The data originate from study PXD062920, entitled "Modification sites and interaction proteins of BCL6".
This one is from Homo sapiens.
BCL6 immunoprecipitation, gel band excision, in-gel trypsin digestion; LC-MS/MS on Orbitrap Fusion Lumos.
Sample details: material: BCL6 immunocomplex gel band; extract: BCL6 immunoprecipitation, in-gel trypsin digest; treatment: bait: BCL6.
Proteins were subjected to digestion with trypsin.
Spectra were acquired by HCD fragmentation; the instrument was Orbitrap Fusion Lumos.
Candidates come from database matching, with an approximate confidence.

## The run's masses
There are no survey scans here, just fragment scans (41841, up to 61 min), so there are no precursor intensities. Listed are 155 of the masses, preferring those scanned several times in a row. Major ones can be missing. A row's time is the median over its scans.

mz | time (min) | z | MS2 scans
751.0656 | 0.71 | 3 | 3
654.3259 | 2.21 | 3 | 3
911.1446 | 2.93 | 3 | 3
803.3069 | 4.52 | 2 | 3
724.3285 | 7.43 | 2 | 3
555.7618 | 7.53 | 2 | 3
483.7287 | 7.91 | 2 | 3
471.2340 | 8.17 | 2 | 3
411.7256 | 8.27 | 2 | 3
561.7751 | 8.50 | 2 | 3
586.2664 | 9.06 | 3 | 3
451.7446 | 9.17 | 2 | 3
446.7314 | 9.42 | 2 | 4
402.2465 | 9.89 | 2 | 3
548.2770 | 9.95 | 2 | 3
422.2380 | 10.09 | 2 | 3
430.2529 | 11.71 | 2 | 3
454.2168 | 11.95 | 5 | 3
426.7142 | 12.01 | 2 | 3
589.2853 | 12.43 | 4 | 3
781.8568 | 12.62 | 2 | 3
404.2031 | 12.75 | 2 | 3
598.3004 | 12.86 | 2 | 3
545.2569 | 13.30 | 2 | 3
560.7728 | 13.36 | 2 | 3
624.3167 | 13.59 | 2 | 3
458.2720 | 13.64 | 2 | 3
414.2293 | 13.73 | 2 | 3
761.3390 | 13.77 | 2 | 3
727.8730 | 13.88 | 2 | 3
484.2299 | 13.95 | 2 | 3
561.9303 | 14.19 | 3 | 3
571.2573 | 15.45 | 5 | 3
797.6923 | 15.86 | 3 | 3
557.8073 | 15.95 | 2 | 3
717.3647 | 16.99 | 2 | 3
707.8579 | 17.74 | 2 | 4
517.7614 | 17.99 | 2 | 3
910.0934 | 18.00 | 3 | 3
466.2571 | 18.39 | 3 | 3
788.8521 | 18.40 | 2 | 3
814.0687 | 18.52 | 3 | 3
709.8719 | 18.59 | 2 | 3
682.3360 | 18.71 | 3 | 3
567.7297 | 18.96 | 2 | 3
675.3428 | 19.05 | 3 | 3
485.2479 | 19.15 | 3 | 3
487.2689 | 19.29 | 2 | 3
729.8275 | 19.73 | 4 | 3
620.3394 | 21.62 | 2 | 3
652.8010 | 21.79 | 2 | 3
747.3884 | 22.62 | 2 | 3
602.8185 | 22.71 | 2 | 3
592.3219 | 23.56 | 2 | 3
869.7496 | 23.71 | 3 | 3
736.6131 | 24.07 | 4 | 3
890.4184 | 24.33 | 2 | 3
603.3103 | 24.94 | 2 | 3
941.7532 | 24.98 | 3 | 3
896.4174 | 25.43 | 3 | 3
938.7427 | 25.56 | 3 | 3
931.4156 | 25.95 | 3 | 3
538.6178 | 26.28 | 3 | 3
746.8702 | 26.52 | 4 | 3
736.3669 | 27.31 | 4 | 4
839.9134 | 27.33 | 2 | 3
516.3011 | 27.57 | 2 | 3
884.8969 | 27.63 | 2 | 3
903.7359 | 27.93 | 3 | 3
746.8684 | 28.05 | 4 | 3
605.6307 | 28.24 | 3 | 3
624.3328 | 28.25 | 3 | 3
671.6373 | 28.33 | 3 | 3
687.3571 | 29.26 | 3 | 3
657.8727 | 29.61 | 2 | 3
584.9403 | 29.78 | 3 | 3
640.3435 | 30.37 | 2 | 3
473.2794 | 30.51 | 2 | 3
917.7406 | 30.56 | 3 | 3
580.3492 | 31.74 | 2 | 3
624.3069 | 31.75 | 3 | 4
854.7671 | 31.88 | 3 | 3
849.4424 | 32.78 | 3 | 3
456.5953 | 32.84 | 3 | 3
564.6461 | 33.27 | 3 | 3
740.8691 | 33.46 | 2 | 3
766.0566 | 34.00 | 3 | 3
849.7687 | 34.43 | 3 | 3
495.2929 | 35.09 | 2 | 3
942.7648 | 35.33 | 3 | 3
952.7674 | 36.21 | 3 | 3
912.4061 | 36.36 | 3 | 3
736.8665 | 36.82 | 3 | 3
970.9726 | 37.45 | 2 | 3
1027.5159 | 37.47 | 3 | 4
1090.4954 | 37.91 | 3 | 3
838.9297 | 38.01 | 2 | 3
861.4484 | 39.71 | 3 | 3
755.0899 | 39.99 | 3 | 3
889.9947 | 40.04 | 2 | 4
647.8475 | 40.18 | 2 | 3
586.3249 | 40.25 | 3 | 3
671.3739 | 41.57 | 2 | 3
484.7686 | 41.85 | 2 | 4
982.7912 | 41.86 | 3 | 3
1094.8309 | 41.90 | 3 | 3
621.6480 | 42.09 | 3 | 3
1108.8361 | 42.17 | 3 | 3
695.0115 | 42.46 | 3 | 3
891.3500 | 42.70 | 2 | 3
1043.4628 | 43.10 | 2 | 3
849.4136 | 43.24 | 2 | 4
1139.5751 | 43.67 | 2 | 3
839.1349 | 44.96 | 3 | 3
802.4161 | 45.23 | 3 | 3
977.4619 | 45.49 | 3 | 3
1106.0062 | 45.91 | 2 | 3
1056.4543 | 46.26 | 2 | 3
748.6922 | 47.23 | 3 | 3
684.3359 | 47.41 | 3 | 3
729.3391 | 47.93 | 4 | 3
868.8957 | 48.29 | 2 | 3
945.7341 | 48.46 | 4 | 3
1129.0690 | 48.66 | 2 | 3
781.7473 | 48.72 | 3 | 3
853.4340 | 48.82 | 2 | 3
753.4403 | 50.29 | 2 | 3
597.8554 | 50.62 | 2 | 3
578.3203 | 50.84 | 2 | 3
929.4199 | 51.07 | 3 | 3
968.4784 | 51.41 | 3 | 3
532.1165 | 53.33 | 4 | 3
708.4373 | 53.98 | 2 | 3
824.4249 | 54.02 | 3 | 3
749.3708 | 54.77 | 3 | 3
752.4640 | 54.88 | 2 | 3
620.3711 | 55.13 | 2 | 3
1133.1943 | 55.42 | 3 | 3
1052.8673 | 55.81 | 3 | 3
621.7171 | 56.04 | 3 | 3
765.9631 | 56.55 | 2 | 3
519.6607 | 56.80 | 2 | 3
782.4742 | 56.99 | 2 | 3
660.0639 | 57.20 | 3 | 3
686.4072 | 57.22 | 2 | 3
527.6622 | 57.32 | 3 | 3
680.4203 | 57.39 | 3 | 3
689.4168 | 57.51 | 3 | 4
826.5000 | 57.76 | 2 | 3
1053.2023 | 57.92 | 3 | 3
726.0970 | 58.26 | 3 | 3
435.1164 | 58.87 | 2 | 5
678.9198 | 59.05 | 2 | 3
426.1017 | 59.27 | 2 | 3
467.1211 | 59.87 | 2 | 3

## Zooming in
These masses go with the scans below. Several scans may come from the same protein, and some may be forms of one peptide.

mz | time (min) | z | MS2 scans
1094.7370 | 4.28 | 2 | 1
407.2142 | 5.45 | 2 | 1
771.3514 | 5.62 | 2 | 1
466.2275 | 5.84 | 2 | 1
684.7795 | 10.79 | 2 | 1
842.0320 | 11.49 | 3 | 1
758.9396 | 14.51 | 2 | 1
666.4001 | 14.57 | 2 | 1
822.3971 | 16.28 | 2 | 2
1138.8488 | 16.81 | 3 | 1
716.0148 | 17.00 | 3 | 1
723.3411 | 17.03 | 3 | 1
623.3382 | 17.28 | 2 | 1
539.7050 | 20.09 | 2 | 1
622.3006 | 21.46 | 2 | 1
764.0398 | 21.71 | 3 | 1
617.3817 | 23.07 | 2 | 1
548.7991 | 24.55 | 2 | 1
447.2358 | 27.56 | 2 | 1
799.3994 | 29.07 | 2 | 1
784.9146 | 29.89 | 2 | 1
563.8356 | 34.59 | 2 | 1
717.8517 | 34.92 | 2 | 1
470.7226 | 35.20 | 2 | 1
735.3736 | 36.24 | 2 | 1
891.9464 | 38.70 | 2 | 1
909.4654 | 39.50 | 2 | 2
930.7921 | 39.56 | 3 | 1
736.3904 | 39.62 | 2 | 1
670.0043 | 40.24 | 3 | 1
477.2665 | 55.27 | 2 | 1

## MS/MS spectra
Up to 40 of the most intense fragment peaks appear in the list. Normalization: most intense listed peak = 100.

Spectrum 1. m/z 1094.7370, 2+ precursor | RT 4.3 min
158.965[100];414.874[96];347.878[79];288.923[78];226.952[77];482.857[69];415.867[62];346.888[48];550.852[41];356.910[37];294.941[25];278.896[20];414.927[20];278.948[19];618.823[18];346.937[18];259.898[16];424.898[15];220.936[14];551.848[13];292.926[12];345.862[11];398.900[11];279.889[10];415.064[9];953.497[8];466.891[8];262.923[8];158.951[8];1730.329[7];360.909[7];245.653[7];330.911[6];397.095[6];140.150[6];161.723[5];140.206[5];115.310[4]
Match: not identified

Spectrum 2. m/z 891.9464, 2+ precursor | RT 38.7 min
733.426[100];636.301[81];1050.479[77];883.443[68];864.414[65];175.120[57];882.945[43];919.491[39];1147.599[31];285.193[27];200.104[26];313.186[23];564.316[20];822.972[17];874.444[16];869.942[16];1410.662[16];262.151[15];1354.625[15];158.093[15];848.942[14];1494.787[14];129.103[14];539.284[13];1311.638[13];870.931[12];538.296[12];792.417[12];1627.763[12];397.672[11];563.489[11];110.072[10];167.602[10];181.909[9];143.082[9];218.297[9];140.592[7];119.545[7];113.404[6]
Match: AAGLVSDLDADSGLTLSR with a sodium ion in place of a proton (+21.982 Da) (unlocalised)
ID confidence: 40%
Alternatives: anything else - 60%
Fragment ions:
* 143.082 = b2
* 158.093 = y1-NH3
* 175.120 = y1
* 200.104 = b3
* 262.151 = y2
* 285.193 = a4
* 313.186 = b4
* 636.301 = b7
* 733.426 = y7
* 864.414 = b9
* 882.945 = parent-H2O^2
* 883.443 = parent-NH3^2
* 919.491 = y9
* 1050.479 = b11
* 1147.599 = y11
* 1354.625 = y13-NH3

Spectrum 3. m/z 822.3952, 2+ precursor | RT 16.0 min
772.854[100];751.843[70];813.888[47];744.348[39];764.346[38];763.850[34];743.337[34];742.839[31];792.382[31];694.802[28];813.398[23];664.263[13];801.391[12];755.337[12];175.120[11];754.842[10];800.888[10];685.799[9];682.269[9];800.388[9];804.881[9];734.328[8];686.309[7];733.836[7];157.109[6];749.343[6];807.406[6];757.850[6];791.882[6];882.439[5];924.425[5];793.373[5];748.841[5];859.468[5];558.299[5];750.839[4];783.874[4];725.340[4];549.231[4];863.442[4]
Match: no reliable match

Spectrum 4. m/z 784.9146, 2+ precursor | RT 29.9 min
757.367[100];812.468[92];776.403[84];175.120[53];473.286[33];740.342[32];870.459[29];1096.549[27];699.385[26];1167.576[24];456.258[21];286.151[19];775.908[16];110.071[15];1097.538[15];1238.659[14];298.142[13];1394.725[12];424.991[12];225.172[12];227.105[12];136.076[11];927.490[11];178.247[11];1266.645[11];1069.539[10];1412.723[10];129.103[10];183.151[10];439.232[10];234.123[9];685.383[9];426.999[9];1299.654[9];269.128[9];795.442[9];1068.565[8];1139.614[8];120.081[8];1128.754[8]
Match: RLGEWDLPEAVQR
ID confidence: 99%
Alternatives: none found
Fragment ions:
* 175.120 = y1
* 227.105 = int PE
* 286.151 = y2-NH3
* 298.142 = int PEA
* 439.232 = b4-NH3
* 456.258 = b4
* 473.286 = y4
* 699.385 = y6
* 740.342 = b6-NH3
* 757.367 = b6
* 775.908 = parent-H2O^2
* 776.403 = parent-NH3^2
* 795.442 = y7-NH3
* 812.468 = y7
* 870.459 = b7
* 927.490 = y8
* 1096.549 = b9
* 1167.576 = b10
* 1238.659 = a11
* 1266.645 = b11
* 1299.654 = y11
* 1394.725 = b12
* 1412.723 = y12

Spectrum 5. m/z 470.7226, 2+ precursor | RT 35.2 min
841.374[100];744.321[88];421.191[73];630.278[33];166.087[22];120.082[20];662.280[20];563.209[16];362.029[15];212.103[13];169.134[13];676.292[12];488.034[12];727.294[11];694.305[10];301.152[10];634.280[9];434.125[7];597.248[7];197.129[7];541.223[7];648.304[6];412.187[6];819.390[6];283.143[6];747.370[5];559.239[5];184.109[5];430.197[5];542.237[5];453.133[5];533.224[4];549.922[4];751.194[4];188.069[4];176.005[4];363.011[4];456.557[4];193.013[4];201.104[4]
Match: VPNAEEIF + a sodium ion in place of a proton (+21.982 Da) (site open)
ID confidence: 90%
Alternatives: none found
Fragment ions:
* 120.082 = imm F
* 166.087 = y1
* 169.134 = a2
* 184.109 = int PN-CO
* 197.129 = b2
* 212.103 = int PN
* 283.143 = int PNA
* 412.187 = y3-H2O
* 430.197 = y3
* 559.239 = y4
* 563.209 = int PNAEE[Cation:Na]
* 630.278 = y5
* 634.280 = a6
* 662.280 = b6
* 676.292 = int PNAEE[Cation:Na]I
* 727.294 = y6-NH3
* 744.321 = y6
* 841.374 = y7

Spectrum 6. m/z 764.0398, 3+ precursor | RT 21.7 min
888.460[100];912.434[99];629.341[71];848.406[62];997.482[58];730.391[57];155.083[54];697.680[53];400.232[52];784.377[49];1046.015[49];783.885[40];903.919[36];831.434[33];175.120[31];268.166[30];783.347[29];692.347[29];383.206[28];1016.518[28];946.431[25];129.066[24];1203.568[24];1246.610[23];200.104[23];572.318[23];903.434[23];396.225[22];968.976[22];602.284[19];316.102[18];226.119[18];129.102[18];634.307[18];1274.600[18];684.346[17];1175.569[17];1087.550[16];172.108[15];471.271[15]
Match: AGAPGIQEAEVSAAQGTTGTAPGAR with a sodium ion in place of a proton (+21.982 Da); the site is not settled
ID confidence: 90%
Alternatives: none found
Fragment ions:
* 129.066 = b2
* 155.083 = int PG
* 172.108 = a3
* 175.120 = y1
* 200.104 = b3
* 226.119 = int GAP
* 268.166 = int PGI
* 383.206 = y4-NH3
* 396.225 = int PGIQ
* 400.232 = y4
* 471.271 = y5
* 572.318 = y6
* 629.341 = y7
* 697.680 = y22^3
* 730.391 = y8
* 783.885 = y17^2
* 831.434 = y9
* 848.406 = y18^2
* 888.460 = y10
* 903.434 = y19-H2O^2
* 903.919 = y19-NH3^2
* 912.434 = y19^2
* 946.431 = b10
* 968.976 = y20^2
* 997.482 = y21^2
* 1016.518 = y11
* 1046.015 = y22^2
* 1087.550 = y12
* 1175.569 = a13
* 1203.568 = b13
* 1246.610 = a14
* 1274.600 = b14

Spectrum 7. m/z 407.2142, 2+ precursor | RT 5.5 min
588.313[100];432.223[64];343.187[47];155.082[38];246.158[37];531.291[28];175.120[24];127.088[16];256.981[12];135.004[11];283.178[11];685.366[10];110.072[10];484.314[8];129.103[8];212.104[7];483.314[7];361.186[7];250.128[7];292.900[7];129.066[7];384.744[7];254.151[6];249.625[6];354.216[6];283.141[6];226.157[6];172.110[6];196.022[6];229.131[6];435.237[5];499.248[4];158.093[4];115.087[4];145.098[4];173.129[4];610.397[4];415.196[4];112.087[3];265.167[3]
Match: AGPGVGEAR
ID confidence: 99%
Alternatives: none found
Fragment ions:
* 112.087 = imm R-NH3
* 127.088 = int GP-CO
* 129.066 = b2
* 155.082 = int GP
* 158.093 = y1-NH3
* 175.120 = y1
* 212.104 = int GPG
* 229.131 = y2-NH3
* 246.158 = y2
* 254.151 = int PGV
* 283.141 = b4
* 343.187 = y7^2
* 415.196 = y4-NH3
* 432.223 = y4
* 531.291 = y5
* 588.313 = y6
* 685.366 = y7

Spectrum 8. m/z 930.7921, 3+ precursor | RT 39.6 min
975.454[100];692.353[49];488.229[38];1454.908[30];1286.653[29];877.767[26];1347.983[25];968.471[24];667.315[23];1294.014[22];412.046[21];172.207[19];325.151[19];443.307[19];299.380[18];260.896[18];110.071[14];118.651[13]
Match: AGSNEDPILAPSGTPPPTIPPDETFGGR
ID confidence: 60%
Alternatives: anything else - 40%
Fragment ions:
* 325.151 = y6-NH3^2
* 488.229 = y9^2
* 692.353 = y13^2
* 968.471 = b10
* 975.454 = y9
* 1286.653 = y12

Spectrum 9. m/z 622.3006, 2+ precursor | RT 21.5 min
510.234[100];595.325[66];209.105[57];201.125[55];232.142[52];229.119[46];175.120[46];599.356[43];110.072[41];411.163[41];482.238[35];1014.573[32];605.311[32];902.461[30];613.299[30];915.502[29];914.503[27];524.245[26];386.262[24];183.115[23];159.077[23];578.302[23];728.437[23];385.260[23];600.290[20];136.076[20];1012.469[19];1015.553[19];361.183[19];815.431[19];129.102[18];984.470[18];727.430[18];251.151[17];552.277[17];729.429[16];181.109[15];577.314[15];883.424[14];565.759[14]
Match: no peptide assigned

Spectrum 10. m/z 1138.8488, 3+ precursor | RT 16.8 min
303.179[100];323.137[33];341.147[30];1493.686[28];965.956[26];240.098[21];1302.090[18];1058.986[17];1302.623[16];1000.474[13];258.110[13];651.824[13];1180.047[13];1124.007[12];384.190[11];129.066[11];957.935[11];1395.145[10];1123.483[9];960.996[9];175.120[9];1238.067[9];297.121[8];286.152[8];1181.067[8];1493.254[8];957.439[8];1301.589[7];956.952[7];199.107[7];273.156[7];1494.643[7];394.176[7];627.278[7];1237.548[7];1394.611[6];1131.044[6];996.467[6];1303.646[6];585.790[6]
Match: EQTAPTGQGADIEADQGGEAADSQREEAIADQR
ID confidence: 90%
Alternatives: none found
Fragment ions:
* 129.066 = int GA
* 175.120 = y1
* 199.107 = int PT
* 240.098 = b2-H2O
* 258.110 = b2
* 286.152 = y2-NH3
* 303.179 = y2
* 341.147 = b3-H2O
* 384.190 = int PTGQ
* 651.824 = y11^2
* 956.952 = y18-H2O^2
* 957.439 = y18-NH3^2
* 957.935 = y18-NH3^2 isotope
* 965.956 = y18^2
* 1058.986 = y20^2
* 1123.483 = y21^2
* 1180.047 = y22^2
* 1237.548 = y23^2
* 1301.589 = y25^2
* 1302.090 = y25^2 isotope
* 1302.623 = y11

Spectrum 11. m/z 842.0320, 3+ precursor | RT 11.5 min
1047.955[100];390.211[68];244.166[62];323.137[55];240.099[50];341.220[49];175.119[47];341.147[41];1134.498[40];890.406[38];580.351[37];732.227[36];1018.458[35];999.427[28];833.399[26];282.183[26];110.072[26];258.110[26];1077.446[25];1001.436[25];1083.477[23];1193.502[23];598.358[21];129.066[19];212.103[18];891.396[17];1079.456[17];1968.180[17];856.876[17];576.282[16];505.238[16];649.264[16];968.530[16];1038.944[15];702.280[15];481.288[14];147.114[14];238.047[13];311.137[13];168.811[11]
Match: EQTAPTGQGADIEADQGGEAADSQR plus a sodium ion in place of a proton (+21.982 Da), site not determined
ID confidence: 40%
Alternatives: anything else - 60%
Fragment ions:
* 129.066 = int GA
* 175.119 = y1
* 240.099 = b2-H2O
* 258.110 = b2
* 341.147 = b3-H2O
* 390.211 = y3
* 505.238 = y4
* 576.282 = y5
* 890.406 = y9
* 999.427 = y20^2
* 1001.436 = y10-NH3
* 1018.458 = y10
* 1038.944 = y21-H2O^2
* 1047.955 = y21^2
* 1083.477 = y22^2

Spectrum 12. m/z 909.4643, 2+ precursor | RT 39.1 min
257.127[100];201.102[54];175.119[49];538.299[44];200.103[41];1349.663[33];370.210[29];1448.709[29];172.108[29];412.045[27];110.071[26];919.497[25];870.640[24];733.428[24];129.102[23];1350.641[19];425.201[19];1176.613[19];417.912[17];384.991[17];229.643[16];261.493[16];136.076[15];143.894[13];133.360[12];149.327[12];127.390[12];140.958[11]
Match: [Carbamidomethyl]-AAGLVSDLDADSGLTLSR
ID confidence: 35%
Alternatives: anything else - 65%
Fragment ions:
* 172.108 = a2
* 175.119 = y1
* 200.103 = b2
* 257.127 = b3
* 370.210 = b4
* 538.299 = b6-H2O
* 733.428 = y7
* 919.497 = y9
* 1349.663 = y13
* 1448.709 = y14

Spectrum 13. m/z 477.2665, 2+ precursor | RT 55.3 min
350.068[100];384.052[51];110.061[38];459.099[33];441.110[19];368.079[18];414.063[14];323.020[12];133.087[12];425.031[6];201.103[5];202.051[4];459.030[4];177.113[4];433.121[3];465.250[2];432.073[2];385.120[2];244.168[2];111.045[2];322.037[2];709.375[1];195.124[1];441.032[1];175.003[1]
Match: unidentified

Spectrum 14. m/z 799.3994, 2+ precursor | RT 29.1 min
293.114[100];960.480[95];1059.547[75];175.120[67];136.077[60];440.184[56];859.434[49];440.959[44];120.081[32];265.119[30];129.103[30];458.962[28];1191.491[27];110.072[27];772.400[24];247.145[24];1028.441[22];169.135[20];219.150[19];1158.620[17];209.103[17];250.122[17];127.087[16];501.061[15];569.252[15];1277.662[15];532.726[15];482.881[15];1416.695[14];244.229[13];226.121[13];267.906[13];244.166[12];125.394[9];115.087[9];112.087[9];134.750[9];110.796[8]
Match: YEFVVTSGSPVAADR
ID confidence: 99%
Alternatives: none found
Fragment ions:
* 112.087 = imm R-NH3
* 120.081 = imm F
* 136.077 = imm Y
* 175.120 = y1
* 219.150 = int FV-CO
* 247.145 = int FV
* 265.119 = a2
* 293.114 = b2
* 440.184 = b3
* 772.400 = y8
* 859.434 = y9
* 960.480 = y10
* 1059.547 = y11
* 1158.620 = y12

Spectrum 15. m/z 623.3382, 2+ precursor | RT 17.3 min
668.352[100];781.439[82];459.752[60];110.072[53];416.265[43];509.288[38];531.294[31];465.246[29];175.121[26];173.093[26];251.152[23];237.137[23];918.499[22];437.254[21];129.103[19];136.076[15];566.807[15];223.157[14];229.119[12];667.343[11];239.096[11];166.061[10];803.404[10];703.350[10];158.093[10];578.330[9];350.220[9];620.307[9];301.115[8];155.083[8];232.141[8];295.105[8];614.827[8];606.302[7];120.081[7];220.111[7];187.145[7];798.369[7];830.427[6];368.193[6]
Match: IDVHLHDALGR
ID confidence: 99%
Alternatives: none found
Fragment ions:
* 110.072 = imm H
* 158.093 = y1-NH3
* 175.121 = y1
* 223.157 = int HL-CO
* 229.119 = b2
* 232.141 = y2
* 237.137 = int VH
* 251.152 = int HL
* 350.220 = int VHL
* 416.265 = y4
* 437.254 = a4
* 459.752 = y8^2
* 465.246 = b4
* 509.288 = y9^2
* 531.294 = y5
* 566.807 = y10^2
* 578.330 = b5
* 614.827 = parent-NH3^2
* 668.352 = y6
* 781.439 = y7
* 830.427 = b7
* 918.499 = y8

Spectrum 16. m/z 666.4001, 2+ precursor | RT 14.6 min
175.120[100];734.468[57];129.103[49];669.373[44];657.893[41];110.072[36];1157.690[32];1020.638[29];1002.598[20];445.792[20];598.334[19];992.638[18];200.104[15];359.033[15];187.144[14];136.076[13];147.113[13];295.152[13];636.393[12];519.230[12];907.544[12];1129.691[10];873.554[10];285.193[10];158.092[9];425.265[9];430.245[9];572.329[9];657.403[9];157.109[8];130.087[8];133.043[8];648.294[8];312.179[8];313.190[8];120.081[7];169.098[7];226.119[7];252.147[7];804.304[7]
Match: AGALERPVLIHR
ID confidence: 99%
Alternatives: none found
Fragment ions:
* 110.072 = imm H
* 157.109 = y1-H2O
* 158.092 = y1-NH3
* 175.120 = y1
* 200.104 = b3
* 285.193 = a4
* 295.152 = y2-NH3
* 312.179 = y2
* 313.190 = b4
* 425.265 = y3
* 445.792 = y7^2
* 598.334 = b6
* 657.403 = parent-H2O^2
* 657.893 = parent-NH3^2
* 734.468 = y6
* 873.554 = y7-NH3
* 907.544 = b9
* 992.638 = a10
* 1020.638 = b10
* 1129.691 = a11
* 1157.690 = b11

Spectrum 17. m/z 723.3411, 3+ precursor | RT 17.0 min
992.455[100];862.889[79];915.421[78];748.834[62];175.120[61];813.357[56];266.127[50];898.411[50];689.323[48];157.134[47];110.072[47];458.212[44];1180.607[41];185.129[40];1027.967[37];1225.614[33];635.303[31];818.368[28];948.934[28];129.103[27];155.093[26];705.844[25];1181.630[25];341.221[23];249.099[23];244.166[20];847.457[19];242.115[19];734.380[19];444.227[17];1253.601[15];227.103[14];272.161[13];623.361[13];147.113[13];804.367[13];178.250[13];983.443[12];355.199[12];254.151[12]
Match: LASTAVESAGVSSAPEGTSPGDR with a sodium ion in place of a proton (+21.982 Da); the site is not settled
ID confidence: 90%
Alternatives: none found
Fragment ions:
* 157.134 = a2
* 175.120 = y1
* 185.129 = b2
* 227.103 = int PE
* 242.115 = int SPG
* 244.166 = a3
* 254.151 = b3-H2O
* 266.127 = y5^2
* 272.161 = b3
* 355.199 = b4-H2O
* 444.227 = y4
* 458.212 = y9^2
* 689.323 = y7
* 813.357 = y17^2
* 818.368 = y8
* 862.889 = y18^2
* 898.411 = y19^2
* 915.421 = y9
* 948.934 = y20^2
* 983.443 = y21-H2O^2
* 992.455 = y21^2
* 1027.967 = y22^2
* 1225.614 = a14
* 1253.601 = b14

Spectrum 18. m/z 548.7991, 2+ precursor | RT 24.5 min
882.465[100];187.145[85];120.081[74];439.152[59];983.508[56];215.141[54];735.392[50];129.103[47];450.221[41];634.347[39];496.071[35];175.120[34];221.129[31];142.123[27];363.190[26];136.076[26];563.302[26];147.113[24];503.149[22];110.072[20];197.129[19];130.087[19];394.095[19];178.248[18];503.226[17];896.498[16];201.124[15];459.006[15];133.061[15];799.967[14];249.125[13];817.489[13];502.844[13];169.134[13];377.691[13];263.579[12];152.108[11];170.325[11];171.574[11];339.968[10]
Match: ITFTALSSEK
ID confidence: 99%
Alternatives: none found
Fragment ions:
* 120.081 = imm F
* 129.103 = y1-H2O
* 130.087 = y1-NH3
* 147.113 = y1
* 187.145 = a2
* 197.129 = b2-H2O
* 201.124 = int LS
* 215.141 = b2
* 221.129 = int TF-CO
* 249.125 = int TF
* 363.190 = y3
* 450.221 = y4
* 563.302 = y5
* 634.347 = y6
* 735.392 = y7
* 882.465 = y8
* 983.508 = y9

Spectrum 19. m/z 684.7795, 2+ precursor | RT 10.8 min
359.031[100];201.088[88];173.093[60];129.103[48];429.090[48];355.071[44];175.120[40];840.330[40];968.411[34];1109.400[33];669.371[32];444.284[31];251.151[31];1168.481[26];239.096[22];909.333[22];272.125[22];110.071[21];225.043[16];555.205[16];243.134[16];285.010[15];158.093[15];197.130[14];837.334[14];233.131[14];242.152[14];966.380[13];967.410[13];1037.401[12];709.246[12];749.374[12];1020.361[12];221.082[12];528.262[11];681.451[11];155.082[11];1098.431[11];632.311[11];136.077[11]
Match: AEAEQGEQEDQL, carrying a sodium ion in place of a proton (+21.982 Da) at an undetermined site
ID confidence: 40%
Alternatives: anything else - 60%
Fragment ions:
* 173.093 = a2
* 201.088 = b2
* 242.152 = y2-H2O
* 243.134 = y2-NH3
* 272.125 = b3
* 840.330 = y7
* 968.411 = y8
* 1109.400 = b10
* 1168.481 = y10

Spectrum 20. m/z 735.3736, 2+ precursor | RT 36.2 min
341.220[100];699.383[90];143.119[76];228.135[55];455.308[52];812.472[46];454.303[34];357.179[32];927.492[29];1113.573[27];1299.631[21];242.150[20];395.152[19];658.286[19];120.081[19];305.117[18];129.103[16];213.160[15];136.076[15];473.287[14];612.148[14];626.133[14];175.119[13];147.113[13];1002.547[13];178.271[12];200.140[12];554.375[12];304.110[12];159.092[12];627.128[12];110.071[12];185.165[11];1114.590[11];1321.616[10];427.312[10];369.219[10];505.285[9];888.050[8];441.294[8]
Against scan 4, this peptide measures about 99.08 Da lighter. The peaks in common include scan 4's y1, y4, y6, y7, y8 and y11. Shifted by that mass: that scan's b4 to 357.179 (b3 here), b6 to 658.286 (b5 here).
Match: [Carbamidomethyl]-LGEWDLPEAVQR
ID confidence: 85%
Alternatives: anything else - 15%
Fragment ions:
* 143.119 = a1
* 159.092 = imm W
* 175.119 = y1
* 200.140 = a2
* 228.135 = b2
* 357.179 = b3
* 473.287 = y4
* 658.286 = b5
* 699.383 = y6
* 812.472 = y7
* 927.492 = y8
* 1113.573 = y9
* 1299.631 = y11

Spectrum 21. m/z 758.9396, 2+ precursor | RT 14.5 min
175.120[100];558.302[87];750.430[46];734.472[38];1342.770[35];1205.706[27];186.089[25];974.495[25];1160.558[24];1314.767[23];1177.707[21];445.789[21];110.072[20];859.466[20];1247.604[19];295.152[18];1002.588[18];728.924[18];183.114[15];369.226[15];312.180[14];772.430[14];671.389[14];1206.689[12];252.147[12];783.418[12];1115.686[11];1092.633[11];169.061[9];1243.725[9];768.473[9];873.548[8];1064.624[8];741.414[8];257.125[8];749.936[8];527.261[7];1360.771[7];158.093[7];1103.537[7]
Against scan 16, this peptide measures about 185.08 Da heavier. The peaks in common include that scan's y1, y2, y6 and y7^2. Moved by the same mass: that scan's b6 to 783.418 (b8 here), b9 to 1092.633 (b11 here), b10 to 1205.706 (b12 here), b11 to 1342.770 (b13 here).
Match: GQAGALERPVLIHR
ID confidence: 99%
Alternatives: none found
Fragment ions:
* 110.072 = imm H
* 158.093 = a2
* 169.061 = b2-NH3
* 175.120 = y1
* 186.089 = b2
* 257.125 = b3
* 295.152 = y2-NH3
* 312.180 = y2
* 445.789 = y7^2
* 734.472 = y6
* 749.936 = parent-H2O^2
* 750.430 = parent-NH3^2
* 783.418 = b8
* 873.548 = y7-NH3
* 1002.588 = y8-NH3
* 1064.624 = a11
* 1092.633 = b11
* 1115.686 = y9-NH3
* 1177.707 = a12
* 1205.706 = b12
* 1243.725 = y11-NH3
* 1314.767 = y12-NH3
* 1342.770 = b13
Probable second peptide in the scan: LSASGEDSTIPQASR (2+), giving y5 558.302, y6 671.389, y8 859.466, y9 974.495, y10 1103.537, y11 1160.558

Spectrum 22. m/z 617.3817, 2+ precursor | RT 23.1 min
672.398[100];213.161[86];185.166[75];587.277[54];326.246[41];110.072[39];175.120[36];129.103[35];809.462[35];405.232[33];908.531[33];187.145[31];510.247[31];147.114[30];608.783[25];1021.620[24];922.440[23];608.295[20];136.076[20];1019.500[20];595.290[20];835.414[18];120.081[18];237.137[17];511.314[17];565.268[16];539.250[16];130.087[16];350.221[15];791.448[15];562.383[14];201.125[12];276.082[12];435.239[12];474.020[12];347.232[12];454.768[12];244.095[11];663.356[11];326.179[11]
Match: LVIVHPEVTVK
ID confidence: 99%
Alternatives: none found
Fragment ions:
* 110.072 = imm H
* 129.103 = y1-H2O
* 130.087 = y1-NH3
* 147.114 = y1
* 185.166 = a2
* 201.125 = int VT
* 213.161 = b2
* 237.137 = int VH
* 326.246 = b3
* 347.232 = y3
* 350.221 = int IVH
* 405.232 = y7^2
* 454.768 = y8^2
* 511.314 = y9^2
* 562.383 = b5
* 672.398 = y6
* 791.448 = y7-H2O
* 809.462 = y7
* 908.531 = y8
* 1021.620 = y9

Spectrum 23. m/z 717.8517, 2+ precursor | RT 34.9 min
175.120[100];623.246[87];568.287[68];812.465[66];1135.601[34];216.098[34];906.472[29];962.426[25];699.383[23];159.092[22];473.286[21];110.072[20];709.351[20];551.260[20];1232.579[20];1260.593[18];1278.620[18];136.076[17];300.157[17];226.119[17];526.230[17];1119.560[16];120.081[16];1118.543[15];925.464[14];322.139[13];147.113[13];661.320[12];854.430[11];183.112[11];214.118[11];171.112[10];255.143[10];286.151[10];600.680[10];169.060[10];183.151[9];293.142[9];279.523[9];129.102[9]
Against scan 20, the neutral mass is about 35.04 Da lighter. Shared peaks include that scan's y1, y4, y6 and y7. Shifted by that mass: that scan's b5 to 623.246.
Match: LGEWDLPEAVQR and a sodium ion in place of a proton (+21.982 Da), position not fixed by the fragments
ID confidence: 90%
Alternatives: none found
Fragment ions:
* 159.092 = imm W
* 171.112 = b2
* 175.120 = y1
* 286.151 = y2-NH3
* 300.157 = b3
* 473.286 = y4
* 568.287 = y9^2
* 623.246 = b5
* 661.320 = y11^2
* 699.383 = y6
* 709.351 = parent-NH3^2
* 812.465 = y7
* 962.426 = b8
* 1260.593 = b11

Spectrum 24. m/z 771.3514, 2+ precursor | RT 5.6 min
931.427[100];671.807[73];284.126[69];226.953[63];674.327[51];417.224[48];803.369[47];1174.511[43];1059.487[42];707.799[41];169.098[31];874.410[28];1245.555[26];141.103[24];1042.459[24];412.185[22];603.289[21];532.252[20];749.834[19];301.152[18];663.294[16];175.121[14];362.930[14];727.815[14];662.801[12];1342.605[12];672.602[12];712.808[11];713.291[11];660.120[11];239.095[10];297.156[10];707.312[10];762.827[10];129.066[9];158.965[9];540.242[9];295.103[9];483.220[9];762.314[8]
Match: AGAPADQGAEAADNQR
ID confidence: 99%
Alternatives: none found
Fragment ions:
* 129.066 = b2
* 141.103 = int AP-CO
* 169.098 = int AP
* 175.121 = y1
* 284.126 = int PAD
* 297.156 = b4
* 412.185 = int PADQ
* 417.224 = y3
* 483.220 = b6
* 532.252 = y4
* 540.242 = int PADQGA
* 603.289 = y5
* 662.801 = y13-H2O^2
* 663.294 = y13-NH3^2
* 671.807 = y13^2
* 674.327 = y6
* 803.369 = y7
* 874.410 = y8
* 931.427 = y9
* 1042.459 = y10-NH3
* 1059.487 = y10
* 1174.511 = y11
* 1245.555 = y12
* 1342.605 = y13

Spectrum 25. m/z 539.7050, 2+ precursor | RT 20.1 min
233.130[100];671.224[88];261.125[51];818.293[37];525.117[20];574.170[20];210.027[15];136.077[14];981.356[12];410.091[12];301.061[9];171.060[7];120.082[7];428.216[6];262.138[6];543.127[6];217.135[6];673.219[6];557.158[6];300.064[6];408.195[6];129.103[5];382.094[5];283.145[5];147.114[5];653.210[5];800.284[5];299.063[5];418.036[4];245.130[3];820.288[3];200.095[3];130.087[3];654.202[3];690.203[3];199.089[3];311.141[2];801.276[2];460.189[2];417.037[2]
Match: unknown

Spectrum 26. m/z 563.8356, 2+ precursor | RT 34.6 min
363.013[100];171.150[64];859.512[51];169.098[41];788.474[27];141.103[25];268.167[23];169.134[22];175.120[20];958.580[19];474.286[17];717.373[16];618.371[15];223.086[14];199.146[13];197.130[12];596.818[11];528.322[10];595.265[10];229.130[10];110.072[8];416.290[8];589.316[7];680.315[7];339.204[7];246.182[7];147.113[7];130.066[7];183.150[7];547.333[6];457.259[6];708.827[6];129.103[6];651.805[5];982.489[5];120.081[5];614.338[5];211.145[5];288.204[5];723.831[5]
Match: PAGLEVSGKLR
ID confidence: 99%
Alternatives: none found
Fragment ions:
* 141.103 = a2
* 169.098 = b2
* 175.120 = y1
* 288.204 = y2
* 339.204 = b4
* 788.474 = y7
* 958.580 = y9

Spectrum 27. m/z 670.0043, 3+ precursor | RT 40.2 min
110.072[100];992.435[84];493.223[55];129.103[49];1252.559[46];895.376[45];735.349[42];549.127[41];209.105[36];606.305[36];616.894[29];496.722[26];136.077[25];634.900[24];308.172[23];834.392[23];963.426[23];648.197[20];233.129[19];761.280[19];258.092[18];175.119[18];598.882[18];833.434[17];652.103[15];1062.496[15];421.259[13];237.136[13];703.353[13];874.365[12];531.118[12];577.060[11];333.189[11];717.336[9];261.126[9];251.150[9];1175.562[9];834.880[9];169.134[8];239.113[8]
Match: KGPSFADMEVLYWTHVK
ID confidence: 90%
Alternatives: none found
Fragment ions:
* 110.072 = imm H
* 129.103 = y1-H2O
* 136.077 = imm Y
* 703.353 = b7
* 833.434 = y6
* 834.392 = b8
* 963.426 = b9
* 1062.496 = b10
* 1175.562 = b11

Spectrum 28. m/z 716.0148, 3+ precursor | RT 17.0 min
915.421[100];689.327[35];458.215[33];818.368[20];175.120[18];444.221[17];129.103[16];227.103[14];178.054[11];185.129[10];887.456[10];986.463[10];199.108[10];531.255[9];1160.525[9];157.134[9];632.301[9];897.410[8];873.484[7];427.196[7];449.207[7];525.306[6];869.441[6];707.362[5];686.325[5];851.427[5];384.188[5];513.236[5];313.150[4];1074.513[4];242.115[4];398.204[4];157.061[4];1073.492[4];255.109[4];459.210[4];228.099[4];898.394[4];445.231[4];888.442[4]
Against scan 17, this peptide measures about 21.98 Da lighter. The peaks in common include that scan's b2, y1, y4, y7, y8, y9 and y9^2.
Match: LASTAVESAGVSSAPEGTSPGDR
ID confidence: 99%
Alternatives: none found
Fragment ions:
* 157.134 = a2
* 175.120 = y1
* 185.129 = b2
* 199.108 = int PE-CO
* 227.103 = int PE
* 242.115 = int SPG
* 427.196 = y4-NH3
* 444.221 = y4
* 449.207 = y9-H2O^2
* 458.215 = y9^2
* 525.306 = b6-H2O
* 531.255 = y5
* 632.301 = y6
* 689.327 = y7
* 818.368 = y8
* 869.441 = b10-H2O
* 887.456 = b10
* 897.410 = y9-H2O
* 898.394 = y9-NH3
* 915.421 = y9
* 986.463 = y10
* 1073.492 = y11
* 1160.525 = y12

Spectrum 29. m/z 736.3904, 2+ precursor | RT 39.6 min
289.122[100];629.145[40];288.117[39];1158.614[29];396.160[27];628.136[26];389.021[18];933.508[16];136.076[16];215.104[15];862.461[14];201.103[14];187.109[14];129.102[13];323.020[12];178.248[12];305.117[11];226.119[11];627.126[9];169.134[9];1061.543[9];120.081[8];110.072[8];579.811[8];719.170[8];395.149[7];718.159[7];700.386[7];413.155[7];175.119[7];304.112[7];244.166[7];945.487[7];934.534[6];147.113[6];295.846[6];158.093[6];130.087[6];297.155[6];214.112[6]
Match: DVVPQAYWLGAPR
ID confidence: 90%
Alternatives: none found
Fragment ions:
* 136.076 = imm Y
* 158.093 = y1-NH3
* 175.119 = y1
* 187.109 = a2
* 215.104 = b2
* 226.119 = int GAP
* 297.155 = int PQA
* 579.811 = y10^2
* 862.461 = y7
* 933.508 = y8
* 1061.543 = y9
* 1158.614 = y10

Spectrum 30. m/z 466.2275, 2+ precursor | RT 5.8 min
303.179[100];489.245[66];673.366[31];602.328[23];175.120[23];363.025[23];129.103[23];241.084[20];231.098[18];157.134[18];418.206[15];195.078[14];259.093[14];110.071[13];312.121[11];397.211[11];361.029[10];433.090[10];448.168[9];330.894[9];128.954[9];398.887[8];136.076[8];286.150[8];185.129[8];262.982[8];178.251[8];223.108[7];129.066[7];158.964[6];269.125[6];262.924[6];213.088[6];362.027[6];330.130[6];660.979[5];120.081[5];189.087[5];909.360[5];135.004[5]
Match: EEAIADQR
ID confidence: 99%
Alternatives: none found
Fragment ions:
* 157.134 = int AI-CO
* 175.120 = y1
* 185.129 = int AI
* 231.098 = a2
* 241.084 = b2-H2O
* 259.093 = b2
* 286.150 = y2-NH3
* 303.179 = y2
* 312.121 = b3-H2O
* 330.130 = b3
* 418.206 = y3
* 489.245 = y4
* 602.328 = y5
* 673.366 = y6

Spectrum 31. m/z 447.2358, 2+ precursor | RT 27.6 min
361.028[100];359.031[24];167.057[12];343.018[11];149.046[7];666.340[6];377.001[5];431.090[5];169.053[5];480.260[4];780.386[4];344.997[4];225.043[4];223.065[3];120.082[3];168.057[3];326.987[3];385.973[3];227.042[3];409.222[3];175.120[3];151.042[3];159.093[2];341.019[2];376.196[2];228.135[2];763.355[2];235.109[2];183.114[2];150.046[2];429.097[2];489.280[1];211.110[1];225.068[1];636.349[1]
Match: INWASFR
ID confidence: 90%
Alternatives: none found
Fragment ions:
* 120.082 = imm F
* 159.093 = imm W
* 175.120 = y1
* 211.110 = b2-NH3
* 228.135 = b2
* 409.222 = y3
* 480.260 = y4
* 666.340 = y5
* 763.355 = y6-NH3
* 780.386 = y6

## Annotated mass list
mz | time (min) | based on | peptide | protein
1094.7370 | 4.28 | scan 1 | unassigned | -
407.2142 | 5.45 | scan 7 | AGPGVGEAR | CCDC8
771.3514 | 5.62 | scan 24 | AGAPADQGAEAADNQR | CCDC8
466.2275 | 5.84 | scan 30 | EEAIADQR | CCDC8
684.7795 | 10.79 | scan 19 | AEAEQGEQEDQL + a sodium ion in place of a proton (+21.982 Da) (site open) (only a guess) | CCDC8, if the peptide is right
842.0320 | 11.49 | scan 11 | EQTAPTGQGADIEADQGGEAADSQR with a sodium ion in place of a proton (+21.982 Da); the site is not settled (only a guess) | CCDC8, if the peptide is right
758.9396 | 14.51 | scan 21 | GQAGALERPVLIHR | TARS2
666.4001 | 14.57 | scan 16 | AGALERPVLIHR | TARS2
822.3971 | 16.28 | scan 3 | unassigned | -
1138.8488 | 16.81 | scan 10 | EQTAPTGQGADIEADQGGEAADSQREEAIADQR | CCDC8
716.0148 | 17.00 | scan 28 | LASTAVESAGVSSAPEGTSPGDR | CCDC8
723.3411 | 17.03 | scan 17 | LASTAVESAGVSSAPEGTSPGDR, carrying a sodium ion in place of a proton (+21.982 Da) at an undetermined site | CCDC8
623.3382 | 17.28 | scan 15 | IDVHLHDALGR | TARS2
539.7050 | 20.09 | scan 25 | unassigned | -
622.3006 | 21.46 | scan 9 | unassigned | -
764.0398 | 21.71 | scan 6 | AGAPGIQEAEVSAAQGTTGTAPGAR + a sodium ion in place of a proton (+21.982 Da) (site open) | CCDC8
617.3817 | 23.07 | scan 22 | LVIVHPEVTVK | GEMIN4
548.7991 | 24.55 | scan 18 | ITFTALSSEK | FOXK2
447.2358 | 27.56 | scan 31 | INWASFR | CCDC8
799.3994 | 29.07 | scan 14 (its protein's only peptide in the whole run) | YEFVVTSGSPVAADR | FLCN (rests on one peptide)
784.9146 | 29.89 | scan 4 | RLGEWDLPEAVQR | TARS2
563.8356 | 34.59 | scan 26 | PAGLEVSGKLR | TBX21
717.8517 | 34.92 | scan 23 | LGEWDLPEAVQR + a sodium ion in place of a proton (+21.982 Da) (site open) | TARS2
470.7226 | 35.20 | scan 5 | VPNAEEIF with a sodium ion in place of a proton (+21.982 Da) (unlocalised) | TARS2
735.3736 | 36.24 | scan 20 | [Carbamidomethyl]-LGEWDLPEAVQR | TARS2
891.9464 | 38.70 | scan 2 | AAGLVSDLDADSGLTLSR + a sodium ion in place of a proton (+21.982 Da) (site open) (only a guess) | TARS2, if the peptide is right
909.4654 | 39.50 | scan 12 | [Carbamidomethyl]-AAGLVSDLDADSGLTLSR (only a guess) | TARS2, if the peptide is right
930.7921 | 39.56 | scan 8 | AGSNEDPILAPSGTPPPTIPPDETFGGR (uncertain) | PELP1, if the peptide is right
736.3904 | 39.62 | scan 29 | DVVPQAYWLGAPR | TBX21
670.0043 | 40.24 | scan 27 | KGPSFADMEVLYWTHVK | NCAPH2
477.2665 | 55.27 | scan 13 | unassigned | -

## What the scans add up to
- Scans 4, 5, 15, 16, 20, 21 and 23: 6 peptides of Threonine--tRNA ligase, mitochondrial (TARS2, Q9BW92). These scans cover residues 540-550, 573-586, 690-702 and 711-718 of its 718 residues. Scans 2 and 12 may belong here too.
- Scans 6, 7, 10, 17, 24, 28, 30 and 31: 7 peptides of Coiled-coil domain-containing protein 8 (CCDC8, Q9H0W5). These scans cover residues 217-248, 269-275, 280-312, 321-336 and 446-470 of its 538 residues. Scans 11 and 19 may belong here too.
- Scans 26 and 29: 2 peptides of T-box transcription factor TBX21 (TBX21, Q9UL17). These scans cover residues 128-138 and 379-391 of its 535 residues.